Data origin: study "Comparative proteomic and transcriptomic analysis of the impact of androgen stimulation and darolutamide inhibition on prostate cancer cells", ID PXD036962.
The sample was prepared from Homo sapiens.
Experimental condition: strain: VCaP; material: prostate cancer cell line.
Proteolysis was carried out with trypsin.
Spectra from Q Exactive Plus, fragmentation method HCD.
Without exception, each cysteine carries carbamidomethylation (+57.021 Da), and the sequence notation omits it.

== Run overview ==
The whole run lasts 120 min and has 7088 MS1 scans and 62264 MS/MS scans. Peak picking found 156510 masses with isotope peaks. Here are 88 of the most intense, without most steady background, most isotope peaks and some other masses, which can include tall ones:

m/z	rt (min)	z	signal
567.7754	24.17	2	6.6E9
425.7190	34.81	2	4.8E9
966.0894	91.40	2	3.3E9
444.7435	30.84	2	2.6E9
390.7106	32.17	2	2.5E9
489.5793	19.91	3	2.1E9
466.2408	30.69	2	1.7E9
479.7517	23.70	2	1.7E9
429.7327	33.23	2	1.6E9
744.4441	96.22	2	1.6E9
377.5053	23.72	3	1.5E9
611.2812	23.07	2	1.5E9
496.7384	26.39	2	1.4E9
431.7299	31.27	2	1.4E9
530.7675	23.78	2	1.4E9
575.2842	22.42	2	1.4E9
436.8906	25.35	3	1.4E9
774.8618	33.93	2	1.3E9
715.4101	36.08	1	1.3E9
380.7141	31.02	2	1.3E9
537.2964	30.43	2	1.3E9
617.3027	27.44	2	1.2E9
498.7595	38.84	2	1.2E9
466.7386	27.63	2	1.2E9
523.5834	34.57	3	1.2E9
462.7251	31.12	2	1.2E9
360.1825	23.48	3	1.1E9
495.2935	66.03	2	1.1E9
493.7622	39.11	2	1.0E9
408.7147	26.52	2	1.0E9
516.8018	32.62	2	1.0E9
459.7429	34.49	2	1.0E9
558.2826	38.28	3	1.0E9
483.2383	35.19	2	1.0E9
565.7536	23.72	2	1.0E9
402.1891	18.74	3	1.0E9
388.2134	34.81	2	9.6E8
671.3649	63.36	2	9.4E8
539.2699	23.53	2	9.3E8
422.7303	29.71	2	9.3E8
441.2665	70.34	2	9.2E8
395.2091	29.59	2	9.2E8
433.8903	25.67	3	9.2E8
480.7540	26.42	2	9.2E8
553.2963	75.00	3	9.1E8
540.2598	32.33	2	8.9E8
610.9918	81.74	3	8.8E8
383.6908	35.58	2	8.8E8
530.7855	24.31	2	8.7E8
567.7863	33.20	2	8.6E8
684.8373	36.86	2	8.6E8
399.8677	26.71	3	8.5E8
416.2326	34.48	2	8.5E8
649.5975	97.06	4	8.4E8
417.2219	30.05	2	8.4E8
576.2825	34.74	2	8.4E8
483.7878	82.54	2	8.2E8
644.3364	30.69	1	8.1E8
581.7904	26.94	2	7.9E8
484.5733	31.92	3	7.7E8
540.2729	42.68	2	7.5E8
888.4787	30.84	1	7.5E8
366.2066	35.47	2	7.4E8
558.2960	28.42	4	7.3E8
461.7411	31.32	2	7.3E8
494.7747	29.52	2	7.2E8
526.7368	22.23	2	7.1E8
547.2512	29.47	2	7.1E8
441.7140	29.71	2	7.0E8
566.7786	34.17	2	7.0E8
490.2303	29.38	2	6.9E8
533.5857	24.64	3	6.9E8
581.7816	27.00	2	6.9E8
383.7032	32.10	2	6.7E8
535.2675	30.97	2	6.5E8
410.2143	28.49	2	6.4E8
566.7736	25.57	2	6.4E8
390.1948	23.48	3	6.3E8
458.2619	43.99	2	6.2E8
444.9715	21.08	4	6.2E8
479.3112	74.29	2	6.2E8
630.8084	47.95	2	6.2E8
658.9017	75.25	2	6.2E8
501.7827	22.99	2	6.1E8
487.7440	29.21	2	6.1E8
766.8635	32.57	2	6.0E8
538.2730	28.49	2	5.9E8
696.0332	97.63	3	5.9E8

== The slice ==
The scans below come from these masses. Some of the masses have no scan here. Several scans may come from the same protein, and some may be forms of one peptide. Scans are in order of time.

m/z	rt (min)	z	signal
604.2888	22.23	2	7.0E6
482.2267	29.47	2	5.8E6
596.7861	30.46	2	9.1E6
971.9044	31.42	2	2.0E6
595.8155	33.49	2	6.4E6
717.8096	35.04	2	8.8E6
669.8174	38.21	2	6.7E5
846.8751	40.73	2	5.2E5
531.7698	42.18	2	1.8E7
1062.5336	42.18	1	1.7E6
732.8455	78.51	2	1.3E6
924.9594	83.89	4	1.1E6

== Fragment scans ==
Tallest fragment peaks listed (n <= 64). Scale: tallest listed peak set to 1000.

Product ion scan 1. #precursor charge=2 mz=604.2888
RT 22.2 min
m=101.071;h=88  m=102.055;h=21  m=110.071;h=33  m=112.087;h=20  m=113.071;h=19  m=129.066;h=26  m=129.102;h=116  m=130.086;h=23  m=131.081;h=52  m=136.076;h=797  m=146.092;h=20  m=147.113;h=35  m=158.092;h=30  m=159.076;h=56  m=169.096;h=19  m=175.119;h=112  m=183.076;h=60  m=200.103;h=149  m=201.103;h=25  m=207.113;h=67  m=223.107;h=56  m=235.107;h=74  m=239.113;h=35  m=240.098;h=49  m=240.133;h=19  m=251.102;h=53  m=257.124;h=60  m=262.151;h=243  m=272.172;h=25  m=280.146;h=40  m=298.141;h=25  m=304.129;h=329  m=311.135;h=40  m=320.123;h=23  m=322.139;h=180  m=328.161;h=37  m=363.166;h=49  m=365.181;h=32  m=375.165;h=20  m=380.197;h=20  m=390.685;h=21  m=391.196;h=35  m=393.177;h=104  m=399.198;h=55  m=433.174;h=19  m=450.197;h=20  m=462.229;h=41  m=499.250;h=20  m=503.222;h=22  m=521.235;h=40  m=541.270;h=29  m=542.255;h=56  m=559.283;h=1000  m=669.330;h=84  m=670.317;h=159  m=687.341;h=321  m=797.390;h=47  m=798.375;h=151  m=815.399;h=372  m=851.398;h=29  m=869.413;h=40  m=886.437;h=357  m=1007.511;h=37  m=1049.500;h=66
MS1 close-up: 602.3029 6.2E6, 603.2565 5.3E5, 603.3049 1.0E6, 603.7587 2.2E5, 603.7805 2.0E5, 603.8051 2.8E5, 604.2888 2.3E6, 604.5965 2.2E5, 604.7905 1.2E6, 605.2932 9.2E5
Interpreted peaks: 175.119 y1; 262.151 y2; 391.196 y3; 462.229 y4; 559.283 y5; 280.146 y5²⁺; 687.341 y6; 815.399 y7; 886.437 y8; 1049.500 y9; 159.076 b2; 322.139 b3; 393.177 b4; 521.235 b5; 158.092 y1-NH3; 541.270 y5-H2O; 542.255 y5-NH3; 669.330 y6-H2O; 670.317 y6-NH3; 797.390 y7-H2O; 798.375 y7-NH3; 399.198 y7-H2O²⁺; 869.413 y8-NH3; 304.129 b3-H2O; 375.165 b4-H2O; 503.222 b5-H2O; 131.081 a2; 365.181 a4; 169.096 internal-PA; 200.103 internal-AQ; 207.113 internal-YA-CO; 223.107 internal-SY-CO; 235.107 internal-YA; 251.102 internal-SY; 257.124 internal-QQ; 298.141 internal-PAE; 328.161 internal-AQQ; 363.166 internal-YAQ; 450.197 internal-SYAQ; 101.071 Imm-Q; 102.055 Imm-E; 112.087 Imm-R-NH3; 136.076 Imm-Y
Peptide call: ASYAQQPAESR
Reliability: 99%
Protein: Basement membrane-specific heparan sulfate proteoglycan core protein (HSPG2, P98160)

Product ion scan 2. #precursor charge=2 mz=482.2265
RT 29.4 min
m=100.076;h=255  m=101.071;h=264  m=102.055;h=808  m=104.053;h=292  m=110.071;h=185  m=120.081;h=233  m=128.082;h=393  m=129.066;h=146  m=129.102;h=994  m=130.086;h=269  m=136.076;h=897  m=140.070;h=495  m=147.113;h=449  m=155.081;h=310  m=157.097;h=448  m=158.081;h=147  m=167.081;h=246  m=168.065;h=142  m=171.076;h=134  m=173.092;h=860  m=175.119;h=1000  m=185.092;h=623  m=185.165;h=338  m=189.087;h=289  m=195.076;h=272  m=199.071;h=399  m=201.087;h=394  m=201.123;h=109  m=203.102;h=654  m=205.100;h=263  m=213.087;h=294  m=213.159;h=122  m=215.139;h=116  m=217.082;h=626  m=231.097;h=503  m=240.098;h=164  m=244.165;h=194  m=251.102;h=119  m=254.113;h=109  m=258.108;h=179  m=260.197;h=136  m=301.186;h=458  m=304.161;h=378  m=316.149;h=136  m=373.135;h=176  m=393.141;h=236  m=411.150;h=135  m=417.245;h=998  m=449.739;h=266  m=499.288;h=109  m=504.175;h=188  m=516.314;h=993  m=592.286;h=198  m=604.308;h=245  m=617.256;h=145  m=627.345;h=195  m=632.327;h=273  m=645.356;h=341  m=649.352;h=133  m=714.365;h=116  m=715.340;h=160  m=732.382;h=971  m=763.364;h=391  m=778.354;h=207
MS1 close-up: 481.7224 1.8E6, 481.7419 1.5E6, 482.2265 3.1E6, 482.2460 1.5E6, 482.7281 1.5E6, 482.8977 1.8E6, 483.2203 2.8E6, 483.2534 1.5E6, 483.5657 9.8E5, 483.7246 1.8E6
Interpreted peaks: 147.113 y1; 260.197 y2; 632.327 y5; 763.364 y6; 201.087 b2; 129.102 y1-H2O; 130.086 y1-NH3; 499.288 y4-H2O; 173.092 a2; 101.071 Imm-Q; 102.055 Imm-E; 104.053 Imm-M
Peptide call: AEMDEQIK
Reliability: 90%
Protein: Golgin subfamily A member 4 (GOLGA4, Q13439)
Probably co-isolated: ETSEVLER, 2+, precursor 481.74. Ions: 175.119 y1; 231.097 b2; 304.161 y2; 417.245 y3; 516.314 y4; 645.356 y5; 732.382 y6

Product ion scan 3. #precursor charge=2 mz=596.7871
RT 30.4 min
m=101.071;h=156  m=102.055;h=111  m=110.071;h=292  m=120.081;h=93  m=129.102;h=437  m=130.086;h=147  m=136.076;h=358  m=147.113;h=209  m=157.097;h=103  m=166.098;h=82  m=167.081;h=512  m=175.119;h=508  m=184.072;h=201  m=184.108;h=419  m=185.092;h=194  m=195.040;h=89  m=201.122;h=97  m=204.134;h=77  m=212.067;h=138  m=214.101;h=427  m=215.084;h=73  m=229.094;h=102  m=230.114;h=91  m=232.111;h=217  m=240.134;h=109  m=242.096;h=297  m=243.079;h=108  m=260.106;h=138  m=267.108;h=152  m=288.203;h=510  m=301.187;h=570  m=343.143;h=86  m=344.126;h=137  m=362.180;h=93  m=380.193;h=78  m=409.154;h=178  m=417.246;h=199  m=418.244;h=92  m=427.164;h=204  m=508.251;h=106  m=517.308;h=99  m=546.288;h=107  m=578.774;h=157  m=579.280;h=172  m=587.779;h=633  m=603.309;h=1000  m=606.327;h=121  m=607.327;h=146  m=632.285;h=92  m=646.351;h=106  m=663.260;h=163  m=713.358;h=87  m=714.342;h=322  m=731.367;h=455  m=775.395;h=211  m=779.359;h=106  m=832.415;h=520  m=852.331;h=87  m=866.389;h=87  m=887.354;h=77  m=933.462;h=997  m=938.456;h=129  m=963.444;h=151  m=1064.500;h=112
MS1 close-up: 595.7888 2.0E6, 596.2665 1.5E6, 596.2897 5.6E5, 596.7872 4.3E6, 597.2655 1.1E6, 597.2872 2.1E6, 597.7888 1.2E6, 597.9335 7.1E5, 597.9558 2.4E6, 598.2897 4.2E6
Interpreted peaks: 175.119 y1; 288.203 y2; 417.246 y3; 546.288 y4; 603.309 y5; 731.367 y6; 832.415 y7; 933.462 y8; 1064.500 y9; 260.106 b2; 713.358 y6-H2O; 714.342 y6-NH3; 242.096 b2-H2O; 243.079 b2-NH3; 343.143 b3-H2O; 344.126 b3-NH3; 887.354 b8-H2O; 101.071 a1; 232.111 a2; 587.779 precursor-H2O²⁺; 230.114 internal-TQ; 102.055 Imm-E
Peptide call: QMTTQGEELR
Reliability: 99%
Protein: Golgin subfamily A member 4 (GOLGA4, Q13439)
Probably co-isolated: HELQANCYEEVKDR, 3+, precursor 597.61. Ions: 267.108 b2; 380.193 b3; 418.244 y3; 508.251 b4; 517.308 y4; 646.351 y5; 775.395 y6; 938.456 y7

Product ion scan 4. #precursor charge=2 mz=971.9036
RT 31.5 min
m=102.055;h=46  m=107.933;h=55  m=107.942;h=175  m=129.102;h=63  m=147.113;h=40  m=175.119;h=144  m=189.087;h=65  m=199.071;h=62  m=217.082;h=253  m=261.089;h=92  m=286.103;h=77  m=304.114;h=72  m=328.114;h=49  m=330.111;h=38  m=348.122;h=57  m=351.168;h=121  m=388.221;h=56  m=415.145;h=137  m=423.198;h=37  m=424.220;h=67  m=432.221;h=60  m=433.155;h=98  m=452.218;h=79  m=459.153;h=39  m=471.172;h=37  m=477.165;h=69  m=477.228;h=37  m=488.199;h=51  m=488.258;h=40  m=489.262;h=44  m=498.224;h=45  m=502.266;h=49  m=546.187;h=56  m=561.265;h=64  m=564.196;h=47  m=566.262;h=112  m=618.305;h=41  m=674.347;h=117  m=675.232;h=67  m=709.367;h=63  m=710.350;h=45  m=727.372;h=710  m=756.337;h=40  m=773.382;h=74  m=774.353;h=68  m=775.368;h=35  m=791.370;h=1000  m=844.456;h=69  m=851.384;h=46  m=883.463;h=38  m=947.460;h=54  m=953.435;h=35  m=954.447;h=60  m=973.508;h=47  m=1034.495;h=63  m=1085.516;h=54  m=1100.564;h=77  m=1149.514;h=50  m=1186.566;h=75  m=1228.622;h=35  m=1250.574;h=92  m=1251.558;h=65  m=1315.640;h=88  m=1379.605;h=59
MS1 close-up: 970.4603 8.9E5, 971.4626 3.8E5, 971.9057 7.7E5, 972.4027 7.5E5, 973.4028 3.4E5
Interpreted peaks: 147.113 y1; 351.168 y3; 452.218 y4; 566.262 y5; 791.370 y7; 947.460 y9; 1034.495 y10; 1149.514 y11; 1250.574 y12; 1379.605 y13; 217.082 b2; 304.114 b3; 433.155 b4; 564.196 b5; 129.102 y1-H2O; 388.221 y4-CH4SO; 727.372 y7-CH4SO; 774.353 y7-NH3; 883.463 y9-CH4SO; 1085.516 y11-CH4SO; 1186.566 y12-CH4SO; 199.071 b2-H2O; 286.103 b3-H2O; 415.145 b4-H2O; 546.187 b5-H2O; 675.232 b6-H2O; 189.087 a2; 261.089 internal-EM; 330.111 internal-SEM-H2O; 348.122 internal-SEM; 477.165 internal-ESEM; 102.055 Imm-E
Peptide call: SESEMETDSGVPQNTGM(ox)K
Reliability: 99%
Protein: La-related protein 7 (LARP7, Q4G0J3)

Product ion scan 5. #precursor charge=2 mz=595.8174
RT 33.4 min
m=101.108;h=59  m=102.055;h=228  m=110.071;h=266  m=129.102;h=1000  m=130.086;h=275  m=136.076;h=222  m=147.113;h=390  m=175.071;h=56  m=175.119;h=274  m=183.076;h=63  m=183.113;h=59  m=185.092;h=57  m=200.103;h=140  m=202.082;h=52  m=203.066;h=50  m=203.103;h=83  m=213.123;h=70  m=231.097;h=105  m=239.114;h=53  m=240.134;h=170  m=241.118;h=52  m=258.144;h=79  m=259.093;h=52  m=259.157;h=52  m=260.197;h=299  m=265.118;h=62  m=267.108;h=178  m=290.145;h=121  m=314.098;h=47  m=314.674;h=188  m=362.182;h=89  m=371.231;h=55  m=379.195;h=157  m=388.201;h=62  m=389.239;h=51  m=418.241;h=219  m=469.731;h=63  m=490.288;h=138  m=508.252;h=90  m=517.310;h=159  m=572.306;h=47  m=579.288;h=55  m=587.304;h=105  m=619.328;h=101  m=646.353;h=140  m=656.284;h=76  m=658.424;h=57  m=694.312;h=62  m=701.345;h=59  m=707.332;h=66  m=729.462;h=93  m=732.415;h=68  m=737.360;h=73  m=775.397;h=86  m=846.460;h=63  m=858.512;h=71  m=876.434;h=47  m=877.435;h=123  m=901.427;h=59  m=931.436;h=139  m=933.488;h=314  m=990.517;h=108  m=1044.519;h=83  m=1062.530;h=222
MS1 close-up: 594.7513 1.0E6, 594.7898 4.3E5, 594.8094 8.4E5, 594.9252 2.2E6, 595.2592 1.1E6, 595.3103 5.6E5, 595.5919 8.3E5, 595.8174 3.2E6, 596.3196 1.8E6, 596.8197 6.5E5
Interpreted peaks: 147.113 y1; 260.197 y2; 389.239 y3; 490.288 y4; 619.328 y5; 732.415 y6; 846.460 y7; 933.488 y8; 1062.530 y9; 258.144 b2; 572.306 b5; 701.345 b6; 931.436 b8; 1044.519 b9; 129.102 y1-H2O; 130.086 y1-NH3; 371.231 y3-H2O; 240.134 b2-H2O; 241.118 b2-NH3; 101.108 a1; 587.304 precursor-NH3²⁺; 102.055 Imm-E
Peptide call: KESNLETELK
Reliability: 99%
Protein: Golgin subfamily A member 4 (GOLGA4, Q13439)

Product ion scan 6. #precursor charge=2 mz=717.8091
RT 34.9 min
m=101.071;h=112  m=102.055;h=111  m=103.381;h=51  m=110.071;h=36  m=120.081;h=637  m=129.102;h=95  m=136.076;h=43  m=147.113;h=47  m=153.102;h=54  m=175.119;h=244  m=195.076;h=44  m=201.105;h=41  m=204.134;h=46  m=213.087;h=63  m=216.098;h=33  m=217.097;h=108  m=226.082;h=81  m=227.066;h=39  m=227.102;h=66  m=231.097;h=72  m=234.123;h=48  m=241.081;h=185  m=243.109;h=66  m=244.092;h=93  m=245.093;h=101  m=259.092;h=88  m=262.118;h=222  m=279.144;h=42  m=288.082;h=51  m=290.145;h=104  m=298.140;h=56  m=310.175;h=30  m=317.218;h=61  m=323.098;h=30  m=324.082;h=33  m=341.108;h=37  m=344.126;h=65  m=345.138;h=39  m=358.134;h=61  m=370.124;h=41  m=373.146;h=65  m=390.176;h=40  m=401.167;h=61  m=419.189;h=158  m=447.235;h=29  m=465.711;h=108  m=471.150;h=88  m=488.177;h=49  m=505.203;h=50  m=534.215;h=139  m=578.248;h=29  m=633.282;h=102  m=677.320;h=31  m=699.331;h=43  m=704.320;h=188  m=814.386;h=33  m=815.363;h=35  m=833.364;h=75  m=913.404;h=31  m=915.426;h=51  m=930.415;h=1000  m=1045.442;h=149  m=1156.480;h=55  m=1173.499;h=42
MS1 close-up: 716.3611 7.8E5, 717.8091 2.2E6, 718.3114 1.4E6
Interpreted peaks: 175.119 y1; 290.145 y2; 419.189 y3; 534.215 y4; 633.282 y5; 704.320 y6; 833.364 y7; 930.415 y8; 465.711 y8²⁺; 1045.442 y9; 1173.499 y10; 262.118 b2; 390.176 b3; 505.203 b4; 1156.480 y10-NH3; 578.248 y10-H2O²⁺; 245.093 b2-NH3; 373.146 b3-NH3; 488.177 b4-NH3; 234.123 a2; 213.087 internal-DP; 216.098 internal-QD-CO; 227.102 internal-PE; 243.109 internal-NQ; 244.092 internal-QD; 298.140 internal-PEA; 358.134 internal-NQD; 101.071 Imm-Q; 102.055 Imm-E; 120.081 Imm-F
Peptide call: FNQDPEAVDEDR
Reliability: 99%
Protein: Arginyl-tRNA--protein transferase 1 (ATE1, O95260)

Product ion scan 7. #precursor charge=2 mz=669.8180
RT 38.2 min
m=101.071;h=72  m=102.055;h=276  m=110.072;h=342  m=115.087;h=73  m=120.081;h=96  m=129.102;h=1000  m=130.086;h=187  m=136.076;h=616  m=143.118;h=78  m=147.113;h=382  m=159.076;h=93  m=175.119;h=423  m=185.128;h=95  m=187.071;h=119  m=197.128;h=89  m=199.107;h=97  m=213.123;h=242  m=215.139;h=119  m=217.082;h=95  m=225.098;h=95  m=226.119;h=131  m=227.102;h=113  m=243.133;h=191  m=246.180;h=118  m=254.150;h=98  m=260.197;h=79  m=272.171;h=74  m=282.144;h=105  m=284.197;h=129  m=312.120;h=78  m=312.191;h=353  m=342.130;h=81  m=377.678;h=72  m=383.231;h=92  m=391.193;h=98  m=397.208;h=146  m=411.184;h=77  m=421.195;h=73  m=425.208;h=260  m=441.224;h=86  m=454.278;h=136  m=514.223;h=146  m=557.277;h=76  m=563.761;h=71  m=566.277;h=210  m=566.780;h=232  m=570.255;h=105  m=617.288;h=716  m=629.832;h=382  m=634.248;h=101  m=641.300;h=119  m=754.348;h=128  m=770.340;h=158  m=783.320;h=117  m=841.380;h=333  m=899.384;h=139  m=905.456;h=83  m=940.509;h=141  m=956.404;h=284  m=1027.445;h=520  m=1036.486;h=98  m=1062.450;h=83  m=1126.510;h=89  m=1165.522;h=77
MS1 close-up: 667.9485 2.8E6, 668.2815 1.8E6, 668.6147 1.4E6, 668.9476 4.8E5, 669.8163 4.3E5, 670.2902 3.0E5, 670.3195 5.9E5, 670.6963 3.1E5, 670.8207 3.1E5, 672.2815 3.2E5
Interpreted peaks: 175.119 y1; 391.193 y3; 617.288 y5; 754.348 y6; 377.678 y6²⁺; 841.380 y7; 421.195 y7²⁺; 956.404 y8; 1027.445 y9; 514.223 y9²⁺; 1126.510 y10; 563.761 y10²⁺; 213.123 b2; 312.191 b3; 383.231 b4; 185.128 a2; 284.197 a3; 102.055 Imm-E; 110.072 Imm-H
Peptide call: (fo)-ALVADSHPESER
Reliability: 85%
Protein: Spectrin beta chain, non-erythrocytic 1 (SPTBN1, Q01082)

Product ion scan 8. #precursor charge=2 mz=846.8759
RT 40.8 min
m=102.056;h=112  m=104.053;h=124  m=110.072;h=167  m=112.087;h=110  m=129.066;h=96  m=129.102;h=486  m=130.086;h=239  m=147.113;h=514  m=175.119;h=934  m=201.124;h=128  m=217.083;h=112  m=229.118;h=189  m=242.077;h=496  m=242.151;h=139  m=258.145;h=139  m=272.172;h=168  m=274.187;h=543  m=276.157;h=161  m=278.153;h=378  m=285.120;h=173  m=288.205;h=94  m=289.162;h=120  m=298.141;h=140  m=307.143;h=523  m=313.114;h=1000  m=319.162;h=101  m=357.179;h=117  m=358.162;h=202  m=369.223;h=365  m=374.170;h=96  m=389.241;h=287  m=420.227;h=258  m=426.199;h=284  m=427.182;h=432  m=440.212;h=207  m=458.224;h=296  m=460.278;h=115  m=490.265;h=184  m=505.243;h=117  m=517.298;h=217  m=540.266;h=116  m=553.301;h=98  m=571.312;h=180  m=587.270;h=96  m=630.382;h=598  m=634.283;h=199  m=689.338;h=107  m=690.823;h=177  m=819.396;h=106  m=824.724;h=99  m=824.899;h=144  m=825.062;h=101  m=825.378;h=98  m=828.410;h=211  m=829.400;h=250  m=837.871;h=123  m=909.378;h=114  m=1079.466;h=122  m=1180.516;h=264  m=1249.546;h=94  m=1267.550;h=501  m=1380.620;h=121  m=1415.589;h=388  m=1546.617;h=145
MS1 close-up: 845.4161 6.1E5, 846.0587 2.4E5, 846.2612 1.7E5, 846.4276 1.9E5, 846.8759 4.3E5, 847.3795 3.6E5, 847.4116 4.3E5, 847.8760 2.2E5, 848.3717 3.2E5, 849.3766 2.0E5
Interpreted peaks: 147.113 y1; 278.153 y2; 1079.466 y8; 1180.516 y9; 1267.550 y10; 634.283 y10²⁺; 1380.620 y11; 690.823 y11²⁺; 242.077 b3; 313.114 b4; 426.199 b5; 1415.589 b13; 129.102 y1-H2O; 130.086 y1-NH3; 1249.546 y10-H2O; 285.120 a4; 837.871 precursor-H2O²⁺; 242.151 internal-GAL; 102.056 Imm-E; 104.053 Imm-M; 112.087 Imm-R-NH3
Peptide call: SN(-nh3)GALSTEEREEEMK
Reliability: 70%
Protein: ELKS/Rab6-interacting/CAST family member 1 (ERC1, Q8IUD2), if the peptide is right

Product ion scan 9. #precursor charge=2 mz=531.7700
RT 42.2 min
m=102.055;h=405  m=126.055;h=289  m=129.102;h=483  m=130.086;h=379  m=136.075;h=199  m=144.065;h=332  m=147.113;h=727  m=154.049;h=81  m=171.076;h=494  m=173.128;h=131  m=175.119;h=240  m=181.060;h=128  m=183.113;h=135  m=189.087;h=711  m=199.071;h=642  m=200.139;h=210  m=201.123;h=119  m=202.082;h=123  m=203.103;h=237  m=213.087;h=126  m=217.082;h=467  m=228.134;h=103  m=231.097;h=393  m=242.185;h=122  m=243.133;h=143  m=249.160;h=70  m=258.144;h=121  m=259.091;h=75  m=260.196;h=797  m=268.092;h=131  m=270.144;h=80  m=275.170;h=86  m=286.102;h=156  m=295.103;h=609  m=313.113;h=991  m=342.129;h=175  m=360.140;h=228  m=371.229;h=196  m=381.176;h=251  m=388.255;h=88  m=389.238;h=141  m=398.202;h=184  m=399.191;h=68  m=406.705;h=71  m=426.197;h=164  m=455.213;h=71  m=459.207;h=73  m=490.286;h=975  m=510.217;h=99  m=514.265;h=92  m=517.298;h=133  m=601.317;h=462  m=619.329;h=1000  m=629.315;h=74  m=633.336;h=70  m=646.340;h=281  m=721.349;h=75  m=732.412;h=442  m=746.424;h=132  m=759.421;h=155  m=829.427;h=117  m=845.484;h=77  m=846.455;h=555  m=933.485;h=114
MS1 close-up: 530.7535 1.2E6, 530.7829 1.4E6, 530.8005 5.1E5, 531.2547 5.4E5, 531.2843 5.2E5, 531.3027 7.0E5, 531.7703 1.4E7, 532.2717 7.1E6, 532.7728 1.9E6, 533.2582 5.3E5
Compared with scan 5, this peptide measures about 128.09 Da lighter. Recurring here: scan 5's y1, y2, y3, y4, y5, y6, y7 and y8.
Interpreted peaks: 147.113 y1; 260.196 y2; 389.238 y3; 490.286 y4; 619.329 y5; 732.412 y6; 846.455 y7; 933.485 y8; 217.082 b2; 129.102 y1-H2O; 130.086 y1-NH3; 242.185 y2-H2O; 371.229 y3-H2O; 601.317 y5-H2O; 829.427 y7-NH3; 199.071 b2-H2O; 313.113 b3-H2O; 426.197 b4-H2O; 102.055 a1; 189.087 a2; 200.139 internal-NL-CO; 202.082 internal-SN; 203.103 internal-ET-CO; 213.087 internal-ET-H2O; 228.134 internal-NL; 231.097 internal-ET; 243.133 internal-LE; 342.129 internal-ETE-H2O; 360.140 internal-ETE
Peptide call: ESNLETELK
Reliability: 99%
Protein: Golgin subfamily A member 4 (GOLGA4, Q13439)

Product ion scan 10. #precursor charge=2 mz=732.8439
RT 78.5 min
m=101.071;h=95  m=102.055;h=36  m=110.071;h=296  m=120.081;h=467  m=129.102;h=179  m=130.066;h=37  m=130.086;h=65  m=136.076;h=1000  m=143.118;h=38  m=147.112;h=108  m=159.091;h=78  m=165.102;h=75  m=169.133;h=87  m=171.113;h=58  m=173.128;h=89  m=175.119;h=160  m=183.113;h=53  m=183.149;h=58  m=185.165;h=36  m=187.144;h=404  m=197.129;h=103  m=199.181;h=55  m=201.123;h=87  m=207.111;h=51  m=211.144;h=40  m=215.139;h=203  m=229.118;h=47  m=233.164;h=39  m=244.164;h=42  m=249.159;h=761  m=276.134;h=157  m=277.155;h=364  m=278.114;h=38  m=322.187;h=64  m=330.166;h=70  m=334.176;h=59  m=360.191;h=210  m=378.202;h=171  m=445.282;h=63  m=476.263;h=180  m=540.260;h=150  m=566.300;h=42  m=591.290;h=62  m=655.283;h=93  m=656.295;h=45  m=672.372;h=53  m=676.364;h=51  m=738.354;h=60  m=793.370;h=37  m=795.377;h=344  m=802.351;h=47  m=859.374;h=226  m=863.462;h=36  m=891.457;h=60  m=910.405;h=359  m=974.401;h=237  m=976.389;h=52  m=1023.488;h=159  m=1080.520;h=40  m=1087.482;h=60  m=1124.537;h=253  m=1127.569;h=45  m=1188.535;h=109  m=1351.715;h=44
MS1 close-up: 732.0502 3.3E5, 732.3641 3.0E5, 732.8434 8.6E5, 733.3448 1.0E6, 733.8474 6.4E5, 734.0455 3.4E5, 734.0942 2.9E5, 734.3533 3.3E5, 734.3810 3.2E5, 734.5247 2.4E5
Interpreted peaks: 175.119 y1; 322.187 y2; 540.260 y4; 655.283 y5; 802.351 y6; 859.374 y7; 974.401 y8; 1087.482 y9; 1188.535 y10; 277.155 b2; 378.202 b3; 476.263 y4-CH4SO; 591.290 y5-CH4SO; 738.354 y6-CH4SO; 795.377 y7-CH4SO; 910.405 y8-CH4SO; 1023.488 y9-CH4SO; 1124.537 y10-CH4SO; 360.191 b3-H2O; 249.159 a2; 187.144 internal-LT-CO; 197.129 internal-LT-H2O; 201.123 internal-LD-CO; 215.139 internal-LT; 229.118 internal-LD; 330.166 internal-TLD; 120.081 Imm-F; 136.076 Imm-Y
Peptide call: YLTLDGFDAM(ox)FR
Reliability: 99%
Protein: Cytoplasmic FMR1-interacting protein 1 (CYFIP1, Q7L576)

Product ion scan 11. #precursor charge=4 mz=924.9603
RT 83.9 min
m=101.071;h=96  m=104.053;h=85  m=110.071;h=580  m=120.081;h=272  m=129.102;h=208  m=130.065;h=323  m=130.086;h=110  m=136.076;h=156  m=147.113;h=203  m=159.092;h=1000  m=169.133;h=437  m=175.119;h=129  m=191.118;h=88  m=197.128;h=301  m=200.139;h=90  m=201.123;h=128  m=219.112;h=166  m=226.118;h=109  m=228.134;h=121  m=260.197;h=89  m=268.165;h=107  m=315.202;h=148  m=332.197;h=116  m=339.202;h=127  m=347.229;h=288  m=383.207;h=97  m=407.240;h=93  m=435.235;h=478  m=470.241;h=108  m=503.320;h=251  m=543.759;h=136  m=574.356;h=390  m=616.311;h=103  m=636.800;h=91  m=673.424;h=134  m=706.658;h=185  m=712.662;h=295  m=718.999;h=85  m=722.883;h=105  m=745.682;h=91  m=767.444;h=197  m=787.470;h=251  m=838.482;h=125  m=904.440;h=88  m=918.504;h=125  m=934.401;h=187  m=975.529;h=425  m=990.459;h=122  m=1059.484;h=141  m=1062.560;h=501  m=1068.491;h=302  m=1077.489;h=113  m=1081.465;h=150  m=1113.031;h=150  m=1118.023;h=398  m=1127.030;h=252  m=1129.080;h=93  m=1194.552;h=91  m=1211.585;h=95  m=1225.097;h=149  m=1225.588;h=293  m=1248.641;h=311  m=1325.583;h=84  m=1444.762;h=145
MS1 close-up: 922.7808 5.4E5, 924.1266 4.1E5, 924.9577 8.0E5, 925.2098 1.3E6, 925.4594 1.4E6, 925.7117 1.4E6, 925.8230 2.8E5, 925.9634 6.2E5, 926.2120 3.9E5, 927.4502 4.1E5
Interpreted peaks: 147.113 y1; 260.197 y2; 347.229 y3; 503.320 y5; 574.356 y6; 673.424 y7; 787.470 y8; 918.504 y9; 975.529 y10; 1062.560 y11; 1248.641 y12; 1444.762 y14; 722.883 y14²⁺; 435.235 b4; 543.759 b10²⁺; 636.800 b11²⁺; 904.440 b16²⁺; 990.459 b18²⁺; 1077.489 b20²⁺; 1127.030 b21²⁺; 1225.097 b23²⁺; 129.102 y1-H2O; 130.086 y1-NH3; 616.311 y12-NH3²⁺; 1118.023 b21-H2O²⁺; 407.240 a4; 169.133 internal-VP-CO; 197.128 internal-VP; 201.123 internal-LS; 228.134 internal-VAG; 383.207 internal-PVW; 470.241 internal-PVWS; 104.053 Imm-M; 110.071 Imm-H; 159.092 Imm-W; 1225.588 b23²⁺ iso1
Peptide call: (fo)-LGVHPLSCHGWVLGEHGDSSVPVWSGMNVAGVSLK
Reliability: 85%
Protein: L-lactate dehydrogenase A chain (LDHA, P00338)

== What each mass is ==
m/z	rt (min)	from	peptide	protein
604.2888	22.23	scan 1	ASYAQQPAESR	HSPG2
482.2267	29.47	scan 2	AEMDEQIK	GOLGA4
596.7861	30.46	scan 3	QMTTQGEELR	GOLGA4
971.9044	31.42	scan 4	SESEMETDSGVPQNTGM(ox)K	LARP7
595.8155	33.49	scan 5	KESNLETELK	GOLGA4
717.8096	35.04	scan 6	FNQDPEAVDEDR	ATE1
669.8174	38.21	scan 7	(fo)-ALVADSHPESER	SPTBN1
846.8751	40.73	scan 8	SN(-nh3)GALSTEEREEEMK (uncertain)	ERC1, if the peptide is right
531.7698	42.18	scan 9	ESNLETELK	GOLGA4
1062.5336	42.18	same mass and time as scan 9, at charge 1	ESNLETELK	GOLGA4
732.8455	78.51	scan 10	YLTLDGFDAM(ox)FR	CYFIP1
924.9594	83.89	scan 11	(fo)-LGVHPLSCHGWVLGEHGDSSVPVWSGMNVAGVSLK	LDHA

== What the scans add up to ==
- Scans 2, 3, 5 and 9: 4 peptides of Golgin subfamily A member 4 (GOLGA4, Q13439). These scans cover residues 393-402, 435-442 and 1512-1521 of its 2230 residues.